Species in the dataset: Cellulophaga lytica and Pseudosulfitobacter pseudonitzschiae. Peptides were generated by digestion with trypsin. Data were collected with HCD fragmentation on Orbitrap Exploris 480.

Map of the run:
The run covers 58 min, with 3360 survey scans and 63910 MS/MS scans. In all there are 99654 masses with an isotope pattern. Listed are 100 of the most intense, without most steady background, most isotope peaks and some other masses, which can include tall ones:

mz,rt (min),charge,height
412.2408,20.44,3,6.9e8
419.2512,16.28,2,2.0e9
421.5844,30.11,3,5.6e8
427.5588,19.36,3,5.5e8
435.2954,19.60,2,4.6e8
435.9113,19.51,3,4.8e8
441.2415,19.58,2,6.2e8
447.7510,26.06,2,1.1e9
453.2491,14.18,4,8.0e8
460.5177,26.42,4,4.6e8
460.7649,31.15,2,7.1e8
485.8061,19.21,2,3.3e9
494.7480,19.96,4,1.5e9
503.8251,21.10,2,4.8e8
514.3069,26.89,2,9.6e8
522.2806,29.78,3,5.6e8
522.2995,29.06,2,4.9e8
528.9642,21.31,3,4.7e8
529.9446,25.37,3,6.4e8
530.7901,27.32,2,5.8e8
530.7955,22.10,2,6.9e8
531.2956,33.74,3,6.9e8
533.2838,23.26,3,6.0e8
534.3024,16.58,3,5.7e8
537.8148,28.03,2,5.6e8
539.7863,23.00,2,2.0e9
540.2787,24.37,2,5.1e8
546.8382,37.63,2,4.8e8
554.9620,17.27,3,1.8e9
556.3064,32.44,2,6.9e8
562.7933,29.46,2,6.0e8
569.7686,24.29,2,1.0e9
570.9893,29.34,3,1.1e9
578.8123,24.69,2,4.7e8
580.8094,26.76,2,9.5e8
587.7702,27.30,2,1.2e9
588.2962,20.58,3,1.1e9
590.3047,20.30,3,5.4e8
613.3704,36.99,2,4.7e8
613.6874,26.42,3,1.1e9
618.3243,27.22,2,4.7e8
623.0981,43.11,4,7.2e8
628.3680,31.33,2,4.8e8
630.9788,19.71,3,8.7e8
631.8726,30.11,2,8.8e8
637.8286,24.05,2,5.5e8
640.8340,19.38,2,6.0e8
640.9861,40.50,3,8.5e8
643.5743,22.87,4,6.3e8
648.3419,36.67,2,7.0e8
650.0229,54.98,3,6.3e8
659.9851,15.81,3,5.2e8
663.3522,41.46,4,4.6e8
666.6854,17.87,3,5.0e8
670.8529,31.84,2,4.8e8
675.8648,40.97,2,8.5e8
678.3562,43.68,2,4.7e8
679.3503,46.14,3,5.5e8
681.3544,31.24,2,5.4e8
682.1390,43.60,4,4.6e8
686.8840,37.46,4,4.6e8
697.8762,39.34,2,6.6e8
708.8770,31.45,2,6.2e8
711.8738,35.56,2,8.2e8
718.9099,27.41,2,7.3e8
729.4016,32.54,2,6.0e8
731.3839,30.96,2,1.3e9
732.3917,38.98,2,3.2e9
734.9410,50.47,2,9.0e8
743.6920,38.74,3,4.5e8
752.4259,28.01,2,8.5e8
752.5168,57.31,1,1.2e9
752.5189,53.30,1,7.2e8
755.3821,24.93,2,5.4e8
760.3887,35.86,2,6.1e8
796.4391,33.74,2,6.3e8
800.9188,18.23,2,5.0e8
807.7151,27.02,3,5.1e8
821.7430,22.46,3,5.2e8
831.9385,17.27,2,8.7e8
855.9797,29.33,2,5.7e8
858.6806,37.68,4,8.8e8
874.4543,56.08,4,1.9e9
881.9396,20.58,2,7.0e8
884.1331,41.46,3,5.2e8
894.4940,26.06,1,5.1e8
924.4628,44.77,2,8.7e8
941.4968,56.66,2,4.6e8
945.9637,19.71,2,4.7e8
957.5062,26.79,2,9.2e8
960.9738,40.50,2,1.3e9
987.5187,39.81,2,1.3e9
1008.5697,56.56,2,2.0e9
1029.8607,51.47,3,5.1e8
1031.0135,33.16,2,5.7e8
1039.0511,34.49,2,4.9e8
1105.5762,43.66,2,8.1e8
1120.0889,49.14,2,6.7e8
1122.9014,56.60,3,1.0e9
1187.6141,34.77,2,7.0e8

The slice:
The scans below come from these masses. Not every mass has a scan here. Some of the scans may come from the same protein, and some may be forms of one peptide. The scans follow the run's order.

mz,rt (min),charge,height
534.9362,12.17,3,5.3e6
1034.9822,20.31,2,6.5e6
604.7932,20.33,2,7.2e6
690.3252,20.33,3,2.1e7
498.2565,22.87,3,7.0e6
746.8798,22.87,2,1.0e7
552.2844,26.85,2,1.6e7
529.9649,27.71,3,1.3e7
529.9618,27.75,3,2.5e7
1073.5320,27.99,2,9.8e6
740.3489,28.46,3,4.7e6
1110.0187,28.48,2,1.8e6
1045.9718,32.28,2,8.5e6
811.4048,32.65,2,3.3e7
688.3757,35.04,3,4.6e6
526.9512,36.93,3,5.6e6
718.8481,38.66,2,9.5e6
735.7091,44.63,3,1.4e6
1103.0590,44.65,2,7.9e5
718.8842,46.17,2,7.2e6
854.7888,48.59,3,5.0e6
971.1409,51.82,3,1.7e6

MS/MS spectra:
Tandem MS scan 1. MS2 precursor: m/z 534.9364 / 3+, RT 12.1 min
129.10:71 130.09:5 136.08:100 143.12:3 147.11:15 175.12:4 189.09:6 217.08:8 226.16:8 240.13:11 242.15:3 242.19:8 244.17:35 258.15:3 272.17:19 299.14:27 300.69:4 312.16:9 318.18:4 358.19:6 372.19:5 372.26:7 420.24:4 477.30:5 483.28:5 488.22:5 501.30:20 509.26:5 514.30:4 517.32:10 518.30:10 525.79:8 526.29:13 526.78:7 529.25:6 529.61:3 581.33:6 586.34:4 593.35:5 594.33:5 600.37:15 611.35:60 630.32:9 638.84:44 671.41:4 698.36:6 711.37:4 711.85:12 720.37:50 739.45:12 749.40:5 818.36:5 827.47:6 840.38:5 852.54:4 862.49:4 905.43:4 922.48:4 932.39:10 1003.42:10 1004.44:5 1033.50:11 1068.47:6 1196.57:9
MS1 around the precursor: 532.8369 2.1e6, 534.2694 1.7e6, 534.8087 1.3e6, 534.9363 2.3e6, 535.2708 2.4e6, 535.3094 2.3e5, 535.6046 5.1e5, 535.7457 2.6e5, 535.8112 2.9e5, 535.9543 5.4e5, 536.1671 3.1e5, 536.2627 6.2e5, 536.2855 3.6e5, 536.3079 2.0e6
Leading candidate: YYDRYGNAVEKPK, probability 99%
From: Processing peptidase (Celly_1022, F0RE89)
Peak labels:
129.10: y1-H2O
130.09: y1-NH3
136.08: Imm-Y
147.11: y1
226.16: y2-H2O
242.15: y4-H2O²⁺
244.17: y2
299.14: a2
300.69: y5²⁺
372.26: y3
501.30: y4
529.25: p-NH3³⁺
581.33: y10²⁺
600.37: y5
630.32: y11-NH3²⁺
638.84: y11²⁺
671.41: y6
711.37: y12-H2O²⁺
711.85: y12-NH3²⁺
720.37: y12²⁺
818.36: b6
932.39: b7
1003.42: b8

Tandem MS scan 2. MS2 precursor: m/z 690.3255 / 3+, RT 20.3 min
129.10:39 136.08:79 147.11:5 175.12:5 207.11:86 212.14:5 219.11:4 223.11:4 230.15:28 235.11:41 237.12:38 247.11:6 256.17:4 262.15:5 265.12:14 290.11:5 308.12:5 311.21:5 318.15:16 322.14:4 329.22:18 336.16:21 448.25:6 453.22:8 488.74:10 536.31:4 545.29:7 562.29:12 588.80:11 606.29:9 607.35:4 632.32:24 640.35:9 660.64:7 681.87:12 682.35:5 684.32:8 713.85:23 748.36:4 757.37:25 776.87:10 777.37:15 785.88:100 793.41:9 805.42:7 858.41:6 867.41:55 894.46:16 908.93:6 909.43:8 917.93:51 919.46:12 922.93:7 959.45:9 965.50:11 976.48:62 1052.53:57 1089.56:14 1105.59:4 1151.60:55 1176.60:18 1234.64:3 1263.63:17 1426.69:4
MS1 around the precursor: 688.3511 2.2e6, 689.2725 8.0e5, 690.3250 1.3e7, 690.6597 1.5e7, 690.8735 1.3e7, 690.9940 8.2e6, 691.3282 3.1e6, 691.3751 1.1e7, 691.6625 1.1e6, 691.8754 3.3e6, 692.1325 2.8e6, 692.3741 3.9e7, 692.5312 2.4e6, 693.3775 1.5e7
Leading candidate: AYTYGSYSSIGNDKNSVSR, probability 99%
From: Processing peptidase (Celly_1022, F0RE89)
Peak labels:
136.08: Imm-Y
175.12: y1
207.11: a2
235.11: b2
237.12: internal-YT-CO
247.11: internal-YT-H2O
262.15: y2
265.12: internal-YT
290.11: internal-YGS-H2O
308.12: internal-YGS
318.15: b3-H2O
322.14: internal-TYG
336.16: b3
448.25: y4
488.74: y9²⁺
545.29: y10²⁺
562.29: y5
588.80: y11²⁺
632.32: y12²⁺
684.32: p-H2O³⁺
713.85: y13²⁺
748.36: y14-H2O²⁺
757.37: y14²⁺
776.87: y15-H2O²⁺
777.37: y15-NH3²⁺
785.88: y15²⁺
805.42: y7
858.41: y16-H2O²⁺
867.41: y16²⁺
908.93: y17-H2O²⁺
909.43: y17-NH3²⁺
917.93: y17²⁺
919.46: y8
959.45: y9-NH3
976.48: y9
1089.56: y10
1176.60: y11
1263.63: y12
1426.69: y13
Likely also present: TKVSATGEAFLEK/2 at m/z 690.88, with y1 147.11, b2 230.15, b3 329.22, y4 536.31, y7 793.41, y8 894.46, y9 965.50, y10 1052.53, b11 1105.59, y11 1151.60, b12 1234.64

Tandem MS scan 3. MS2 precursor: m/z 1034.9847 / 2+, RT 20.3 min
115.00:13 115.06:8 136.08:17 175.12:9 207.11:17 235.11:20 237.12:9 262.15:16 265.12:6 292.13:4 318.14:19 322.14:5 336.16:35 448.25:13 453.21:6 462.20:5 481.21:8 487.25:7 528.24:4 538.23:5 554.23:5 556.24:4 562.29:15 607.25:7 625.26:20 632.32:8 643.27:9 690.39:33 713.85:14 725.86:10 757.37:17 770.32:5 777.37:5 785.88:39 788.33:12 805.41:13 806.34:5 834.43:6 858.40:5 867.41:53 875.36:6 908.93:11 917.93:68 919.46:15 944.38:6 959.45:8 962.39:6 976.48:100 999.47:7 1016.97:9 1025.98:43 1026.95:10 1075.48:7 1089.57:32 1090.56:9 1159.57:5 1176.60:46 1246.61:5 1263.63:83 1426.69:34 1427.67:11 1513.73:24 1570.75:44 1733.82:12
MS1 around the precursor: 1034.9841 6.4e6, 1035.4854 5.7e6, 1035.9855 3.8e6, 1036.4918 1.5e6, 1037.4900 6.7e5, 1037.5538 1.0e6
Same neutral mass as scan 2, at another charge and at about the same time. The peaks in common include that scan's y12, y12²⁺, y13, y13²⁺, y14²⁺, y15²⁺, y16²⁺ and y17²⁺.
Leading candidate: AYTYGSYSSIGNDKNSVSR, probability 99%
From: Processing peptidase (Celly_1022, F0RE89)
Peak labels:
136.08: Imm-Y
175.12: y1
207.11: a2
235.11: b2
237.12: internal-YT-CO
262.15: y2
265.12: internal-YT
318.14: b3-H2O
322.14: internal-TYG
336.16: b3
448.25: y4
481.21: b4-H2O
528.24: a5
538.23: b5-H2O
556.24: b5
562.29: y5
625.26: b6-H2O
632.32: y12²⁺
643.27: b6
690.39: y6
713.85: y13²⁺
757.37: y14²⁺
777.37: y15-NH3²⁺
785.88: y15²⁺
788.33: b7-H2O
805.41: y7
806.34: b7
858.40: y16-H2O²⁺
867.41: y16²⁺
875.36: b8-H2O
908.93: y17-H2O²⁺
917.93: y17²⁺
919.46: y8
959.45: y9-NH3
962.39: b9-H2O
976.48: y9
999.47: y18²⁺
1025.98: p-H2O²⁺
1075.48: b10-H2O
1089.57: y10
1159.57: y11-NH3
1176.60: y11
1246.61: y12-NH3
1263.63: y12
1426.69: y13
1513.73: y14
1570.75: y15
1733.82: y16

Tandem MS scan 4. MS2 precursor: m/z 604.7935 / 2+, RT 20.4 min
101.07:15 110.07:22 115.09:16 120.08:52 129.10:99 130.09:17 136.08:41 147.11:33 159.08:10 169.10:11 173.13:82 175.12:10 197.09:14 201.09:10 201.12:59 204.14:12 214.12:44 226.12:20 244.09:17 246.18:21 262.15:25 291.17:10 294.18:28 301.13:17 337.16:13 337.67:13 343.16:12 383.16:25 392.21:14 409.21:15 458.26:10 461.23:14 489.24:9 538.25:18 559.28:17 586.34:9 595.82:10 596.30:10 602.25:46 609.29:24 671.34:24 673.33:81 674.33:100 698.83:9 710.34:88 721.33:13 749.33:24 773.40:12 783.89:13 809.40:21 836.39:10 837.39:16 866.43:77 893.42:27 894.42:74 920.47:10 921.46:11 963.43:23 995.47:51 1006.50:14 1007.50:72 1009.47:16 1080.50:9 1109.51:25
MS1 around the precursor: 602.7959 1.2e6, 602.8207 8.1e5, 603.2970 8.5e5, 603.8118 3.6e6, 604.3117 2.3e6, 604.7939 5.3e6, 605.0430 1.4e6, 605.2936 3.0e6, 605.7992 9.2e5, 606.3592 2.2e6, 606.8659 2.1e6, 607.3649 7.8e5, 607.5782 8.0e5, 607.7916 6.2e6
Leading candidate: VNEGVTAEDFK, probability 99%
From: Processing peptidase (Celly_1022, F0RE89)
Peak labels:
120.08: Imm-F
129.10: y1-H2O
130.09: y1-NH3
147.11: y1
197.09: b2-NH3
214.12: b2
294.18: y2
343.16: b3
383.16: b4-NH3
409.21: y3
489.24: y9-H2O²⁺
538.25: y4
609.29: y5
671.34: b7
710.34: y6
809.40: y7
866.43: y8
995.47: y9
1109.51: y10
Likely also present: TVLGYPAQDSR/2 at m/z 603.81, with y1 175.12, b2 201.12, y2 262.15, y6 673.33, y7 836.39, y8 893.42, y9 1006.50

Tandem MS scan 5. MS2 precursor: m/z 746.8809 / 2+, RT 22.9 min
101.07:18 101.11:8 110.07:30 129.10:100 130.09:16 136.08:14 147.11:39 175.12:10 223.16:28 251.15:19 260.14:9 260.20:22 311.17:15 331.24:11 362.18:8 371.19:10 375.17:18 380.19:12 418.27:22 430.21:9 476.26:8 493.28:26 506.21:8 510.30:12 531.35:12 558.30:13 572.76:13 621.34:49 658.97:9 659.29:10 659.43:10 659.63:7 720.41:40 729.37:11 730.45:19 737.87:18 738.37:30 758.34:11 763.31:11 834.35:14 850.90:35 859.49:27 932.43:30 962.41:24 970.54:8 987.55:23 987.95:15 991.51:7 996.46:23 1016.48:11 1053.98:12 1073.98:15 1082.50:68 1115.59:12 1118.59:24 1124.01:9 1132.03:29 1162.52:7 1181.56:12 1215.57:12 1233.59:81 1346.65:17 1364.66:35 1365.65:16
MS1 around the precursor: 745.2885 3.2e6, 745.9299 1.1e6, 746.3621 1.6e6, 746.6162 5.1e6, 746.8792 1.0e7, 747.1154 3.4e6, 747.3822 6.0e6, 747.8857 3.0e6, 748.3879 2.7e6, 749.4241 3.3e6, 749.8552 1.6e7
Leading candidate: KMDMQEAQLSAIK, probability 99%
From: Processing peptidase (Celly_1022, F0RE89)
Peak labels:
101.07: Imm-Q
101.11: a1
129.10: y1-H2O
130.09: y1-NH3
147.11: y1
260.14: b2
260.20: y2
331.24: y3
375.17: b3
418.27: y4
506.21: b4
531.35: y5
572.76: b10-H2O²⁺
730.45: y7
737.87: p-H2O²⁺
738.37: p-NH3²⁺
763.31: b6
834.35: b7
859.49: y8
962.41: b8
970.54: y9-NH3
987.55: y9
1118.59: y10
1162.52: b10
1215.57: b11-H2O
1233.59: y11
1346.65: b12
1364.66: y12

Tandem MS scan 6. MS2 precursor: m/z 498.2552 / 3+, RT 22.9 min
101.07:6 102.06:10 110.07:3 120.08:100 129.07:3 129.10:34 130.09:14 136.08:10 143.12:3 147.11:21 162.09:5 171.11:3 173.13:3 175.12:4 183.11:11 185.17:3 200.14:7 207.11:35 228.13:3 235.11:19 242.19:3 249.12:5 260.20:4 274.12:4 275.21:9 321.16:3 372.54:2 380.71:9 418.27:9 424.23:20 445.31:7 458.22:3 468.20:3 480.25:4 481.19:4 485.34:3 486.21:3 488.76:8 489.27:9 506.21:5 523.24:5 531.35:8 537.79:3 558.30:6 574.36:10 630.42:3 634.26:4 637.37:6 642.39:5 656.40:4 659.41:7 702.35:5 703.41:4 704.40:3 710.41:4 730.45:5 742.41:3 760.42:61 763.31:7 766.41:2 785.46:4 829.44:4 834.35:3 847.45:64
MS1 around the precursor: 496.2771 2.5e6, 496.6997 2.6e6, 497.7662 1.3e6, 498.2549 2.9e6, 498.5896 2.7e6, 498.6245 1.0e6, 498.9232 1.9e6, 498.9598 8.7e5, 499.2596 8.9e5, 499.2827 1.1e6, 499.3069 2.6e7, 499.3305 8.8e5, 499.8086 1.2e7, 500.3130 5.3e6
Same neutral mass as scan 5, in a different charge state and at about the same time. Recurring here: that scan's b4, b6, b7, y1, y2, y4, y5 and y7.
Leading candidate: KMDMQEAQLSAIK, probability 90%
From: Processing peptidase (Celly_1022, F0RE89)
Peak labels:
101.07: Imm-Q
102.06: Imm-E
129.10: y1-H2O
130.09: y1-NH3
147.11: y1
242.19: y2-H2O
260.20: y2
418.27: y4
506.21: b4
531.35: y5
634.26: b5
642.39: y6-NH3
659.41: y6
730.45: y7
763.31: b6
834.35: b7

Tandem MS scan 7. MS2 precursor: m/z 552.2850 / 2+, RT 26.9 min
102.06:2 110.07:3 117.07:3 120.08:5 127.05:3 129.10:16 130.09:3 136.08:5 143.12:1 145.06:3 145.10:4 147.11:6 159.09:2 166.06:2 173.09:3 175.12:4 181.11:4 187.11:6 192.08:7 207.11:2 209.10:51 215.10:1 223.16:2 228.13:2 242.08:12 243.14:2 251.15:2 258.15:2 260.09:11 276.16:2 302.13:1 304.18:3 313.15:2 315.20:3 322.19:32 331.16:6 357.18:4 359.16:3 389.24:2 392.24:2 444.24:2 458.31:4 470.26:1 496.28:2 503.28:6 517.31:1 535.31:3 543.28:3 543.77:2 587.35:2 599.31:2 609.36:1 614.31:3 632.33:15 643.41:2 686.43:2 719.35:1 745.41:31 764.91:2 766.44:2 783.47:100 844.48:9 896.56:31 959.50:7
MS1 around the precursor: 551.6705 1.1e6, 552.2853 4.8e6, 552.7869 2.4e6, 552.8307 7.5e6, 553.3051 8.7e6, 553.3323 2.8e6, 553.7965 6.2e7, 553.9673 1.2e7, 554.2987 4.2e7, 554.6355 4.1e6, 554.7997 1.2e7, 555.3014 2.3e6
Leading candidate: GSDVLENLEK, probability 99%
From: Processing peptidase (Celly_1022, F0RE89)
Peak labels:
102.06: Imm-E
117.07: a2
127.05: b2-H2O
129.10: y1-H2O
130.09: y1-NH3
145.06: b2
147.11: y1
242.08: b3-H2O
258.15: y2-H2O
260.09: b3
276.16: y2
302.13: internal-SDV
331.16: a4
357.18: internal-LEN
359.16: b4
389.24: y3
470.26: internal-LENL
503.28: y4
543.28: p-H2O²⁺
543.77: p-NH3²⁺
614.31: y5-H2O
632.33: y5
745.41: y6
844.48: y7
959.50: y8
Likely also present: AHLPVEGLIR/2 at m/z 552.83, with y1 175.12, b2 209.10, b3 322.19, y4 458.31, y5 587.35, y7 783.47, y8 896.56

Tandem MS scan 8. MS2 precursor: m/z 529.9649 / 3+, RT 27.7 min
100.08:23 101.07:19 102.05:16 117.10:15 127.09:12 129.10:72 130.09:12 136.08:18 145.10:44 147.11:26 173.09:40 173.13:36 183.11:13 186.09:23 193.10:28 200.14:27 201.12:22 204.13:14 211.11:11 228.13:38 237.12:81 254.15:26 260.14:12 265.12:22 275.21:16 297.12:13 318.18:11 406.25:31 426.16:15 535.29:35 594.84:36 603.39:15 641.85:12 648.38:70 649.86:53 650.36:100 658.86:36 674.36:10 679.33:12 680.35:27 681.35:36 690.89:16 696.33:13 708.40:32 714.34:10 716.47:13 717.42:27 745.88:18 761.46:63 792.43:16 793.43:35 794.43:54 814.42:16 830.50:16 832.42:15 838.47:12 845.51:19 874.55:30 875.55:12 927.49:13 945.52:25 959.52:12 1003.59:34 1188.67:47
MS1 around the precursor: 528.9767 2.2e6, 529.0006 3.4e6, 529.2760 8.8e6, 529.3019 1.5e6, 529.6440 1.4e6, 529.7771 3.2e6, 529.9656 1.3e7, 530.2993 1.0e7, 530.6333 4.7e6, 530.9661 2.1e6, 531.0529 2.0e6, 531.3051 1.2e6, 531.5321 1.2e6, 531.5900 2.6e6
Leading candidate: ATVQGQELLLEMKK, probability 99%
From: Processing peptidase (Celly_1022, F0RE89)
Peak labels:
101.07: Imm-Q
102.05: Imm-E
129.10: y1-H2O
130.09: y1-NH3
145.10: a2
147.11: y1
173.09: b2
173.13: internal-TV-CO
183.11: internal-TV-H2O
186.09: internal-QG
200.14: internal-VQ-CO
201.12: internal-TV
228.13: internal-VQ
254.15: b3-H2O
260.14: internal-MK
275.21: y2
406.25: y3
535.29: y4
594.84: y10²⁺
648.38: y5
649.86: y11-H2O²⁺
650.36: y11-NH3²⁺
658.86: y11²⁺
696.33: b7-H2O
708.40: y12²⁺
714.34: b7
761.46: y6
874.55: y7
1003.59: y8
1188.67: y10

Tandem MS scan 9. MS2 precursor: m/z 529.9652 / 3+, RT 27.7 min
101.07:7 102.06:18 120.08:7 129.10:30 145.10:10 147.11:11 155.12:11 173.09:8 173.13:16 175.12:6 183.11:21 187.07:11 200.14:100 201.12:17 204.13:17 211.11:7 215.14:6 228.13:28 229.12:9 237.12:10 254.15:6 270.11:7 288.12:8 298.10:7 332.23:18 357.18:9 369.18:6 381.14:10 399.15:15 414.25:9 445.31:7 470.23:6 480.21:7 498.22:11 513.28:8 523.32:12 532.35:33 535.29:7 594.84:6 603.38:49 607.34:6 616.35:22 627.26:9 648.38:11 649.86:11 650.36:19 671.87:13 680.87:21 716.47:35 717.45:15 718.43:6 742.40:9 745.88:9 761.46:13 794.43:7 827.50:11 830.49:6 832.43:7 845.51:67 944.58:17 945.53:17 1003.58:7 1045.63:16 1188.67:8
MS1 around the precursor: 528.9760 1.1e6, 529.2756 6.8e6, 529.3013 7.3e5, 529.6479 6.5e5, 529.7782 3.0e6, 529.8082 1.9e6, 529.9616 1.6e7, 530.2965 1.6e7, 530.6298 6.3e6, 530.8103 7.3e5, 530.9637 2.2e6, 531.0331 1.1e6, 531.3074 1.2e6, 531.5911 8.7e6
Same precursor as scan 8 and at about the same time. Recurring here: scan 8's b2, y1, y4, y5, y6, y8, y10 and y10²⁺.
Leading candidate: ATVQGQELLLEMKK, probability 90%
From: Processing peptidase (Celly_1022, F0RE89)
Peak labels:
101.07: Imm-Q
102.06: Imm-E
129.10: y1-H2O
145.10: a2
147.11: y1
173.09: b2
254.15: b3-H2O
535.29: y4
594.84: y10²⁺
648.38: y5
649.86: y11-H2O²⁺
650.36: y11-NH3²⁺
761.46: y6
1003.58: y8
1188.67: y10
Likely also present: NLEGETVELASLKGK/3 at m/z 529.96, with y2 204.13, b2 228.13, y3 332.23, b3 357.18, y4 445.31, y5 532.35, y6 603.38, y7 716.47, y8 845.51, y9 944.58, y10 1045.63

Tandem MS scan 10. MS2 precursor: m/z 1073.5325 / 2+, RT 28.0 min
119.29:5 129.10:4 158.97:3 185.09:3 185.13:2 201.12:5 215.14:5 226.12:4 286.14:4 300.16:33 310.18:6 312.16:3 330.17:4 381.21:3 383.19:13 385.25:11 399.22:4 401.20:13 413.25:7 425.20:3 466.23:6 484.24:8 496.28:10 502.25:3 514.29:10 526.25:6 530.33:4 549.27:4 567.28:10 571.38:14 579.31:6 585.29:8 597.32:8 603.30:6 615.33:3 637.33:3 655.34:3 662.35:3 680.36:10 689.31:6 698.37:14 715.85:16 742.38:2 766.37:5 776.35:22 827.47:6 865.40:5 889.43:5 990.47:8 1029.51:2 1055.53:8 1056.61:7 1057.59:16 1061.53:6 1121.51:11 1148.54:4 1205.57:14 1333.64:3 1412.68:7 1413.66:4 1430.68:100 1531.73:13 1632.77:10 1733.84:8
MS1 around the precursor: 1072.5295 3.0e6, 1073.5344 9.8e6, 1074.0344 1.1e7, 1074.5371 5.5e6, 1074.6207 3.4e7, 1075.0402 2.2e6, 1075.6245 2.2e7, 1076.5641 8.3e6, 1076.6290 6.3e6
Leading candidate: IADITTTPQGSATISYTDYK, probability 99%
From: Processing peptidase (Celly_1022, F0RE89)
Peak labels:
129.10: y1-H2O
185.13: b2
201.12: internal-IS
215.14: internal-IT
226.12: internal-PQ
300.16: b3
310.18: y2
312.16: internal-DIT-H2O
330.17: internal-DIT
385.25: a4
401.20: internal-ADIT
413.25: b4
425.20: y3
496.28: b5-H2O
514.29: b5
526.25: y4
597.32: b6-H2O
603.30: y11²⁺
615.33: b6
689.31: y5
698.37: b7-H2O
715.85: y13²⁺
766.37: y14²⁺
776.35: y6
889.43: y7
990.47: y8
1061.53: y9
1148.54: y10
1205.57: y11
1333.64: y12
1412.68: y13-H2O
1413.66: y13-NH3
1430.68: y13
1531.73: y14
1632.77: y15
1733.84: y16

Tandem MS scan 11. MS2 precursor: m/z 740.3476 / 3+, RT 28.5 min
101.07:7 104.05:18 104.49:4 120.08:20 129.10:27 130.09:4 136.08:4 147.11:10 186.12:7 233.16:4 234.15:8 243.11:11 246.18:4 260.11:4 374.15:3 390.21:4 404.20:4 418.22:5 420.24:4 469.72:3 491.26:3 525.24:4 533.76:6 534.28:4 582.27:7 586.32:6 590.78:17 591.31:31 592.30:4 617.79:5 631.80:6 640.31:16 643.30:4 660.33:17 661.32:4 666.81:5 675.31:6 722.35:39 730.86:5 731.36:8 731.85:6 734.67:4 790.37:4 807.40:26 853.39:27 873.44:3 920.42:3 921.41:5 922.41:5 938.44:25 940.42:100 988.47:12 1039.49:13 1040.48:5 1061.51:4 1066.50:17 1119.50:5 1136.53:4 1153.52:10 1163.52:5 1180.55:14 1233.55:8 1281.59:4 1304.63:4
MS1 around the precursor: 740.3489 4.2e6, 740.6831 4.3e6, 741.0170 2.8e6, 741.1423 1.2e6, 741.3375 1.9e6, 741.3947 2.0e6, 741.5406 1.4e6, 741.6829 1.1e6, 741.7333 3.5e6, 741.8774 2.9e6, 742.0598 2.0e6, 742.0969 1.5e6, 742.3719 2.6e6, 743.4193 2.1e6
Leading candidate: KTTSNQFMQNVSMMGNSVSK, probability 99%
From: Processing peptidase (Celly_1022, F0RE89)
Peak labels:
101.07: Imm-Q
104.05: Imm-M
120.08: Imm-F
129.10: y1-H2O
130.09: y1-NH3
147.11: y1
234.15: y2
243.11: internal-NQ
260.11: internal-MQ
404.20: b7²⁺
420.24: y4
469.72: b8²⁺
525.24: b9-NH3²⁺
533.76: b9²⁺
582.27: b10-NH3²⁺
590.78: b10²⁺
591.31: y6
631.80: b11-NH3²⁺
640.31: b11²⁺
643.30: b6-NH3
660.33: b6
675.31: b12-NH3²⁺
722.35: y7
734.67: p-NH3³⁺
790.37: b7-NH3
807.40: b7
853.39: y8
921.41: b8-NH3
922.41: y9-H2O
938.44: b8
940.42: y9
1039.49: y10
1066.50: b9
1163.52: b10-NH3
1180.55: b10
1281.59: y12

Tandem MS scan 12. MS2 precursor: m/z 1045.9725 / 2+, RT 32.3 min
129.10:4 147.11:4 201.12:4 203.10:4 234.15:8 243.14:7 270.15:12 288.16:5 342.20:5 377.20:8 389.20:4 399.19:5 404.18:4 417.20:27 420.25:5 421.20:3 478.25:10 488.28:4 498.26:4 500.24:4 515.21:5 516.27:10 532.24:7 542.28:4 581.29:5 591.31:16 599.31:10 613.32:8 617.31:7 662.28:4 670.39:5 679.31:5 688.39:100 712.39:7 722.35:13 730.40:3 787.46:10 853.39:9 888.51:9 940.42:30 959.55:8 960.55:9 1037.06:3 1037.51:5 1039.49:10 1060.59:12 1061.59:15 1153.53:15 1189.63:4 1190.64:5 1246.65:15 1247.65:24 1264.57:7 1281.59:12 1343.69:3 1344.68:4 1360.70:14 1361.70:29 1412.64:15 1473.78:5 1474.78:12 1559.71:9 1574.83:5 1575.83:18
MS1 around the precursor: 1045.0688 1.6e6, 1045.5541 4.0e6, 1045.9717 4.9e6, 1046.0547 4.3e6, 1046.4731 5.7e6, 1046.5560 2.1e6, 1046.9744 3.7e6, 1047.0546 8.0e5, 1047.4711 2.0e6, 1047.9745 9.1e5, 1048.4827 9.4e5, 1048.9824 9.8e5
Relative to scan 11, this peptide measures about 128.09 Da lighter. Shared peaks include that scan's y2, y4, y6, y7, y8, y9, y10 and y12. Moved by the same mass: scan 11's b6 to 532.24 (b5 here), b7 to 679.31 (b6 here).
Leading candidate: TTSNQFMQNVSMMGNSVSK, probability 99%
From: Processing peptidase (Celly_1022, F0RE89)
Peak labels:
129.10: y1-H2O
147.11: y1
203.10: b2
234.15: y2
404.18: b4
420.25: y4
515.21: b5-NH3
532.24: b5
591.31: y6
662.28: b6-NH3
679.31: b6
722.35: y7
853.39: y8
940.42: y9
1039.49: y10
1153.53: y11
1264.57: y12-NH3
1281.59: y12
1412.64: y13
1559.71: y14
Likely also present: SSLEVTLNGETATVPLTTEK/2 at m/z 1045.55, with b3 288.16, y3 377.20, b4 417.20, y4 478.25, b5 516.27, b6 617.31, y6 688.39, b7 730.40, y7 787.46, y8 888.51, y9 959.55, y10 1060.59, y11 1189.63, y12 1246.65, y13 1360.70, y14 1473.78, y15 1574.83

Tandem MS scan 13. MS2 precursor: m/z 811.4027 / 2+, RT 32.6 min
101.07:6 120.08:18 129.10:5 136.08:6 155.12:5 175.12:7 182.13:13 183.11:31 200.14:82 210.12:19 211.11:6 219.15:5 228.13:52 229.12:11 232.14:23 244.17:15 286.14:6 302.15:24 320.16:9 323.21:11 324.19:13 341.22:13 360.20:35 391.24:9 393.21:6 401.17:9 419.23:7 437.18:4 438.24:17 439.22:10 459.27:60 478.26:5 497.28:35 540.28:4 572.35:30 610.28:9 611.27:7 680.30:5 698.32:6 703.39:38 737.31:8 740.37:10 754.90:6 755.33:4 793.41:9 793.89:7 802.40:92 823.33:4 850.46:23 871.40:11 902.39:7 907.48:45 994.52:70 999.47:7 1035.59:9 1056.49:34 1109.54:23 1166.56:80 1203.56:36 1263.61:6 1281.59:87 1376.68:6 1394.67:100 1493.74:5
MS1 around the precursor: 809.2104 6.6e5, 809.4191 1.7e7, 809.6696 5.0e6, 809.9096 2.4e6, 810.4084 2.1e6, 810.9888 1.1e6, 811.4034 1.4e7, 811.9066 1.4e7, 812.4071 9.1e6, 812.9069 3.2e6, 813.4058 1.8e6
Leading candidate: QVLDGDSGFMIVQGR, probability 99%
From: Processing peptidase (Celly_1022, F0RE89)
Peak labels:
101.07: a1
120.08: Imm-F
175.12: y1
200.14: a2
210.12: b2-H2O
211.11: b2-NH3
228.13: b2
229.12: internal-LD
232.14: y2
286.14: internal-LDG
323.21: b3-H2O
324.19: b3-NH3
341.22: b3
360.20: y3
401.17: internal-LDGD
438.24: b4-H2O
439.22: b4-NH3
459.27: y4
572.35: y5
610.28: b6-H2O
611.27: b6-NH3
703.39: y6
755.33: b8-NH3
802.40: p-H2O²⁺
850.46: y7
902.39: b9-NH3
907.48: y8
994.52: y9
1109.54: y10
1166.56: y11
1281.59: y12
1394.67: y13
1493.74: y14
Likely also present: ATFVFGQMNEPPGAR/2 at m/z 811.39, with b3 320.16, b4 419.23, y5 497.28, y7 740.37, y8 871.40, y9 999.47, y10 1056.49, y11 1203.56

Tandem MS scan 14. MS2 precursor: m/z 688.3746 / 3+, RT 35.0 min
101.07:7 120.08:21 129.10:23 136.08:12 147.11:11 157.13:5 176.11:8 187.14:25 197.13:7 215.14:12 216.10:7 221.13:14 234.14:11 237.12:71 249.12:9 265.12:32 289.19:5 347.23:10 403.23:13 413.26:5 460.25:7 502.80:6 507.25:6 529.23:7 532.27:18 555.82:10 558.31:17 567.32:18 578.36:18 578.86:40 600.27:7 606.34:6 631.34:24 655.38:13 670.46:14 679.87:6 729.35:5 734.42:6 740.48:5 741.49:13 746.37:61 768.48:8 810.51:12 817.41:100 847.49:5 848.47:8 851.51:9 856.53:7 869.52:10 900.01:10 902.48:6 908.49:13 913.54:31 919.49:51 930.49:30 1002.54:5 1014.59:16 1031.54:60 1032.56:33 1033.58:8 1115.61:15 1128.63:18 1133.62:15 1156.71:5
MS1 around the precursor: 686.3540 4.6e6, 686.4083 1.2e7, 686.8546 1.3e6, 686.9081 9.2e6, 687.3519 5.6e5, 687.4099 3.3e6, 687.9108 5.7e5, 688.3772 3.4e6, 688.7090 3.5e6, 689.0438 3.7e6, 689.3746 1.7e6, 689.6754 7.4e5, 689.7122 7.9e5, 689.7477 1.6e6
Leading candidate: TYLEKVNAITIADVENAAK, probability 99%
From: Processing peptidase (Celly_1022, F0RE89)
Peak labels:
129.10: y1-H2O
136.08: Imm-Y
147.11: y1
187.14: internal-IT-CO
197.13: internal-IT-H2O
215.14: internal-IT
237.12: a2
265.12: b2
289.19: y3
403.23: y4
460.25: b8²⁺
532.27: y5
558.31: b10-H2O²⁺
567.32: b10²⁺
631.34: y6
729.35: y7-NH3
746.37: y7
817.41: y8
900.01: y17²⁺
919.49: b8
930.49: y9
1031.54: y10
1115.61: b10-H2O
1133.62: b10

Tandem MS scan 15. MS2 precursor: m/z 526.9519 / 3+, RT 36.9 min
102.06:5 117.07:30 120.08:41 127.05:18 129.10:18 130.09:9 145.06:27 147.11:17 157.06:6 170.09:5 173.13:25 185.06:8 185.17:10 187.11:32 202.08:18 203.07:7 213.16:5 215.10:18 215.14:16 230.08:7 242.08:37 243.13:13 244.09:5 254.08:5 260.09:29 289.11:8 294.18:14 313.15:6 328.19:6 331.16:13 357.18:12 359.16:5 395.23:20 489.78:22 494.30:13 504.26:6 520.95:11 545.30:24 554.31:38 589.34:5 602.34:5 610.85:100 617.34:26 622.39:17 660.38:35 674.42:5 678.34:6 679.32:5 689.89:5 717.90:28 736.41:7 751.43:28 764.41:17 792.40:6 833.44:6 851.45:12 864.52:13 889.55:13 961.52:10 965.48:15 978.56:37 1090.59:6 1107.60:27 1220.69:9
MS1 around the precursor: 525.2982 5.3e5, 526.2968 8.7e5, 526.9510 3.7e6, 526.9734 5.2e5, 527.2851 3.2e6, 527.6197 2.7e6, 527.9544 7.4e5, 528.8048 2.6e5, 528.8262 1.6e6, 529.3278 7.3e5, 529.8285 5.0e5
Compared with scan 7, this peptide measures about 475.28 Da heavier. Shared peaks include that scan's b2, b3, b4 and y1. Moved by the same mass: scan 7's y2 to 751.43 (y6 here), y3 to 864.52 (y7 here), y4 to 978.56 (y8 here), y5 to 1107.60 (y9 here), y6 to 1220.69 (y10 here).
Leading candidate: GSDVLENLEKVTFK, probability 99%
From: Processing peptidase (Celly_1022, F0RE89)
Peak labels:
102.06: Imm-E
117.07: a2
120.08: Imm-F
127.05: b2-H2O
129.10: y1-H2O
130.09: y1-NH3
145.06: b2
147.11: y1
185.06: internal-SD-H2O
185.17: internal-VL-CO
187.11: internal-DV-CO
203.07: internal-SD
213.16: internal-VL
215.10: internal-DV
215.14: internal-LE-CO
242.08: b3-H2O
243.13: internal-LE
244.09: internal-EN
260.09: b3
294.18: y2
328.19: internal-DVL
331.16: a4
357.18: internal-LEN
359.16: b4
395.23: y3
489.78: y8²⁺
494.30: y4
520.95: p-H2O³⁺
545.30: y9-H2O²⁺
554.31: y9²⁺
602.34: y10-NH3²⁺
610.85: y10²⁺
622.39: y5
660.38: y11²⁺
717.90: y12²⁺
751.43: y6
864.52: y7
978.56: y8
1090.59: y9-NH3
1107.60: y9
1220.69: y10

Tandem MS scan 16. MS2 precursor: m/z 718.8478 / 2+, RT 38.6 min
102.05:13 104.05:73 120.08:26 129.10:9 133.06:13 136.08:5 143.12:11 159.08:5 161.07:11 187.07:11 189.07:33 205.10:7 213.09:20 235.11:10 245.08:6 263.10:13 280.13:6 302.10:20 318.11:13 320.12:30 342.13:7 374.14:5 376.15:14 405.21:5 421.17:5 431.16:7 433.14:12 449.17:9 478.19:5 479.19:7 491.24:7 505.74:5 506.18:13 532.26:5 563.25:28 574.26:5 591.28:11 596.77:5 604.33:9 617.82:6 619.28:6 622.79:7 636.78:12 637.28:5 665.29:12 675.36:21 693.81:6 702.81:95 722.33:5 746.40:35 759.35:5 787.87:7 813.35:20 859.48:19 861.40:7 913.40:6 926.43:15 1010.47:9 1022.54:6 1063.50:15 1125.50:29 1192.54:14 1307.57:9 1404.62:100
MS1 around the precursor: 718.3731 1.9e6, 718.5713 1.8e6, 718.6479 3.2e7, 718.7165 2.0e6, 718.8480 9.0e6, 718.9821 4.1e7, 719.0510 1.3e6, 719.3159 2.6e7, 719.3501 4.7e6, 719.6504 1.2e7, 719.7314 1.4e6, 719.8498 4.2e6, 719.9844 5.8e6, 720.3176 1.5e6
Leading candidate: SDPDYLAALMANR, probability 99%
From: Processing peptidase (Celly_1022, F0RE89)
Peak labels:
104.05: Imm-M
136.08: Imm-Y
491.24: y4
604.33: y5
617.82: y11²⁺
675.36: y6
746.40: y7
859.48: y8
1022.54: y9
Likely also present: MGEDFGIPDEHIRFDDFGG/3 at m/z 718.65, with y2 133.06, b2 189.07, y3 280.13, b3 318.11, b4 433.14, y7 813.35, y8 926.43, y9 1063.50, y10 1192.54, y11 1307.57, y12 1404.62

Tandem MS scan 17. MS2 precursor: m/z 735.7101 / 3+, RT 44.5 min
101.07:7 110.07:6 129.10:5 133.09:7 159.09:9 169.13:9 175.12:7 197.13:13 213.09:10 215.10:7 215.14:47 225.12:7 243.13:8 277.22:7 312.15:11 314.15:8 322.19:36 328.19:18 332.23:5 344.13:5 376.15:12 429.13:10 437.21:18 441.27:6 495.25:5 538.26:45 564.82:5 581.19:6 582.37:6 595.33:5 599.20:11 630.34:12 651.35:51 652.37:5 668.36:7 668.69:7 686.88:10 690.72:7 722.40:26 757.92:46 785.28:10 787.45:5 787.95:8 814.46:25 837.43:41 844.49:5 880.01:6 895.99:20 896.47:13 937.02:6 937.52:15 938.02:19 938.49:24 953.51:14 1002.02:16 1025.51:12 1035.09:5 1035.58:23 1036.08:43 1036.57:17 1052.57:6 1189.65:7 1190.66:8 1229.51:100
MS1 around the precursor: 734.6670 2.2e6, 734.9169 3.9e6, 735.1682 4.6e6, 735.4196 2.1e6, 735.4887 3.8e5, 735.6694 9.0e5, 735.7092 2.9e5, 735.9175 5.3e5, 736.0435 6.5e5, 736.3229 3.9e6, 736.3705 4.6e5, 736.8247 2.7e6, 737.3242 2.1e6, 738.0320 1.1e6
Leading candidate: SDPDYLAALMANRILGGGGSAR, probability 99%
From: Processing peptidase (Celly_1022, F0RE89)
Peak labels:
175.12: y1
564.82: y12²⁺
630.34: y13²⁺
686.88: y14²⁺
722.40: y15²⁺
757.92: y16²⁺
787.45: y9
814.46: y17²⁺
895.99: y18²⁺
953.51: y19²⁺
1002.02: y20²⁺
Likely also present: VDILLNAQPVDALSALIHADNAVHIGKK/4 at m/z 734.67, with b2 215.10, b3 328.19, y3 332.23, b4 441.27, y11 1189.65

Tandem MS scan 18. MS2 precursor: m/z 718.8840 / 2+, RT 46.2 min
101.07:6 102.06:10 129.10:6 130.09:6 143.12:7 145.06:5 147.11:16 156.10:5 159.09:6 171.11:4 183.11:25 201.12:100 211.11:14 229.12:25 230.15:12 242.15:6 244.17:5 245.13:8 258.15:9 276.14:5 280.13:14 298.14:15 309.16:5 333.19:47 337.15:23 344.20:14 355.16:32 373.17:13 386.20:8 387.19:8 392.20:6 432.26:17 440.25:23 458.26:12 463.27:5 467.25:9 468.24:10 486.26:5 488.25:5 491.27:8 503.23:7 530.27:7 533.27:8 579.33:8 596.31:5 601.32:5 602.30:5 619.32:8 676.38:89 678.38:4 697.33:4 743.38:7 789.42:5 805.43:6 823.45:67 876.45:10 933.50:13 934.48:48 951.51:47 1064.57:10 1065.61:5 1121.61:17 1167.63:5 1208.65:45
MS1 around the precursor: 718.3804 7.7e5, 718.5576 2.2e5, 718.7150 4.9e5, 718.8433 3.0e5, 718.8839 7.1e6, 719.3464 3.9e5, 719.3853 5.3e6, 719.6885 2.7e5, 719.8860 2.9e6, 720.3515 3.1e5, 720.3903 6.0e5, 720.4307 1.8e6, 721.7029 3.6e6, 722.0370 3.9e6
Leading candidate: EVSGIQFPFVWK, probability 99%
From: Processing peptidase (Celly_1022, F0RE89)
Peak labels:
101.07: Imm-Q
102.06: a1
129.10: y1-H2O
130.09: y1-NH3
143.12: internal-GI-CO
145.06: internal-SG
147.11: y1
159.09: Imm-W
171.11: internal-GI
201.12: a2
211.11: b2-H2O
229.12: b2
242.15: internal-IQ
245.13: internal-FP
258.15: internal-SGI
276.14: internal-QF
298.14: b3-H2O
333.19: y2
344.20: internal-PFV
355.16: b4-H2O
373.17: b4
386.20: internal-SGIQ
392.20: internal-FPF
432.26: y3
468.24: b5-H2O
491.27: internal-FPFV
530.27: internal-PFVW
579.33: y4
596.31: b6-H2O
676.38: y5
743.38: b7-H2O
823.45: y6
934.48: y7-NH3
951.51: y7
1121.61: y9
1208.65: y10

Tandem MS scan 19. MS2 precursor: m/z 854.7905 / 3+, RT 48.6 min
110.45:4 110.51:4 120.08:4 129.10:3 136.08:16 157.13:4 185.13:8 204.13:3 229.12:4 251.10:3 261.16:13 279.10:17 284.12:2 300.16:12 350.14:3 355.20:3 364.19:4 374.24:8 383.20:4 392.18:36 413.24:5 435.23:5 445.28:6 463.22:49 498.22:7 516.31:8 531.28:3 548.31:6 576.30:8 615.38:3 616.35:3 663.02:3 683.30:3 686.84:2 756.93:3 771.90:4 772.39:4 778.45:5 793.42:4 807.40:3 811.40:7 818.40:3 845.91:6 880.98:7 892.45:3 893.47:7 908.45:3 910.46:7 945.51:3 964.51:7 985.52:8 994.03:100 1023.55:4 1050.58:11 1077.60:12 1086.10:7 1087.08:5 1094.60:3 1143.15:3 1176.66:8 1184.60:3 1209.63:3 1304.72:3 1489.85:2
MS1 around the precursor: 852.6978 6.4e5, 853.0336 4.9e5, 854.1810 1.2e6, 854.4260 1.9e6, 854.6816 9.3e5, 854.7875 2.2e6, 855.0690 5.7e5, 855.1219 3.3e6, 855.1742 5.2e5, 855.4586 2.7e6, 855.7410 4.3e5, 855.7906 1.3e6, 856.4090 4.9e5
Leading candidate: YDIAIPEGVDANKVLADYVAAIGGK, probability 99%
From: Processing peptidase (Celly_1022, F0RE89)
Peak labels:
129.10: y1-H2O
136.08: Imm-Y
157.13: internal-IA-CO
185.13: internal-IA
204.13: y2
229.12: internal-DI
251.10: a2
261.16: y3
279.10: b2
284.12: internal-PEG
300.16: internal-DIA
350.14: internal-ADY
364.19: a3
374.24: y4
383.20: internal-PEGV
392.18: b3
413.24: internal-DIAI
435.23: a4
445.28: y5
463.22: b4
498.22: internal-PEGVD
516.31: y6
548.31: a5
576.30: b5
615.38: y7
778.45: y8
880.98: y18²⁺
893.47: y9
945.51: y19²⁺
964.51: y10
985.52: y20-NH3²⁺
994.03: y20²⁺
1050.58: y21²⁺
1077.60: y11
1086.10: y22²⁺
1176.66: y12
1489.85: y15

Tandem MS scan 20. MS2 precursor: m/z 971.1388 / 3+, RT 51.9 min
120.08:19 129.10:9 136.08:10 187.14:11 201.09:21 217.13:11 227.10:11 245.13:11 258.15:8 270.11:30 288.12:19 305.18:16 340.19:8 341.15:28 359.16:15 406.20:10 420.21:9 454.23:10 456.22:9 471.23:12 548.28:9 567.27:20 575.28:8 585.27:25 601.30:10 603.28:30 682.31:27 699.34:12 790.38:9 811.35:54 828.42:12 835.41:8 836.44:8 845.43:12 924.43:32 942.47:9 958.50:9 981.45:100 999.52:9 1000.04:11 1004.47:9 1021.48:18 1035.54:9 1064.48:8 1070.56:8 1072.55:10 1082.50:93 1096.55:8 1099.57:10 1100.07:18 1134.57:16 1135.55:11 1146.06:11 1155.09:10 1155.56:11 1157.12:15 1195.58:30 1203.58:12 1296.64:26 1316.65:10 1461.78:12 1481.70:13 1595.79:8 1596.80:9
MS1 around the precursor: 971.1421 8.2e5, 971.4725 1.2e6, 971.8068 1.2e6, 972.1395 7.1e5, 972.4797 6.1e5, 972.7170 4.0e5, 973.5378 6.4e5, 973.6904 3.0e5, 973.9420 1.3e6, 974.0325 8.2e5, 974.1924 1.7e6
Leading candidate: AESAPFPELNFLNGGATLTGIEDFDGTK, probability 99%
From: Processing peptidase (Celly_1022, F0RE89)
Peak labels:
120.08: Imm-F
129.10: y1-H2O
201.09: b2
217.13: internal-PF-CO
227.10: internal-PE
245.13: internal-PF
270.11: b3-H2O
288.12: b3
305.18: y3
340.19: internal-PEL
341.15: b4-H2O
359.16: b4
420.21: y4
454.23: internal-PELN
456.22: b5
471.23: internal-PFPE
567.27: y5
575.28: a6
585.27: b6-H2O
601.30: internal-PELNF
603.28: b6
682.31: y6
811.35: y7
924.43: y8
942.47: b9
981.45: y9
1064.48: y10-H2O
1082.50: y10
1146.06: y22-H2O²⁺
1155.09: y22²⁺
1195.58: y11
1203.58: b11
1296.64: y12
1316.65: b12
1481.70: y15

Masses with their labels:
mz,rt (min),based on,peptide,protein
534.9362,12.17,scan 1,YYDRYGNAVEKPK,Processing peptidase (F0RE89)
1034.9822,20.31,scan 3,AYTYGSYSSIGNDKNSVSR,Processing peptidase (F0RE89)
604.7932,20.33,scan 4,VNEGVTAEDFK,Processing peptidase (F0RE89)
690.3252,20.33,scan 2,AYTYGSYSSIGNDKNSVSR,Processing peptidase (F0RE89)
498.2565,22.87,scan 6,KMDMQEAQLSAIK,Processing peptidase (F0RE89)
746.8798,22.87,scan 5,KMDMQEAQLSAIK,Processing peptidase (F0RE89)
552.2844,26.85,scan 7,GSDVLENLEK,Processing peptidase (F0RE89)
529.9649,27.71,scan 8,ATVQGQELLLEMKK,Processing peptidase (F0RE89)
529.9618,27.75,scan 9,ATVQGQELLLEMKK,Processing peptidase (F0RE89)
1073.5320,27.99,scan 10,IADITTTPQGSATISYTDYK,Processing peptidase (F0RE89)
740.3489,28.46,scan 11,KTTSNQFMQNVSMMGNSVSK,Processing peptidase (F0RE89)
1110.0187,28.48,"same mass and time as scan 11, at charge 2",KTTSNQFMQNVSMMGNSVSK,Processing peptidase (F0RE89)
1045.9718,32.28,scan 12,TTSNQFMQNVSMMGNSVSK,Processing peptidase (F0RE89)
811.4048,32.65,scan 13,QVLDGDSGFMIVQGR,Processing peptidase (F0RE89)
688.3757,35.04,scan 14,TYLEKVNAITIADVENAAK,Processing peptidase (F0RE89)
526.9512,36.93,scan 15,GSDVLENLEKVTFK,Processing peptidase (F0RE89)
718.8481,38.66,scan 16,SDPDYLAALMANR,Processing peptidase (F0RE89)
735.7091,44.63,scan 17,SDPDYLAALMANRILGGGGSAR,Processing peptidase (F0RE89)
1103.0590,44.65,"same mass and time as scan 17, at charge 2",SDPDYLAALMANRILGGGGSAR,Processing peptidase (F0RE89)
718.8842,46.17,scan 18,EVSGIQFPFVWK,Processing peptidase (F0RE89)
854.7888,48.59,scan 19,YDIAIPEGVDANKVLADYVAAIGGK,Processing peptidase (F0RE89)
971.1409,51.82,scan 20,AESAPFPELNFLNGGATLTGIEDFDGTK,Processing peptidase (F0RE89)

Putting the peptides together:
- Scans 1, 2, 3, 4, 5, 6, 7, 8, 9, 10, 11, 12, 13, 14, 15, 16, 17, 18, 19 and 20: 17 peptides of Processing peptidase (Celly_1022, F0RE89). These scans cover residues 285-306, 316-334, 410-428, 444-457, 465-502, 517-605, 627-658 and 675-685 of its 685 residues.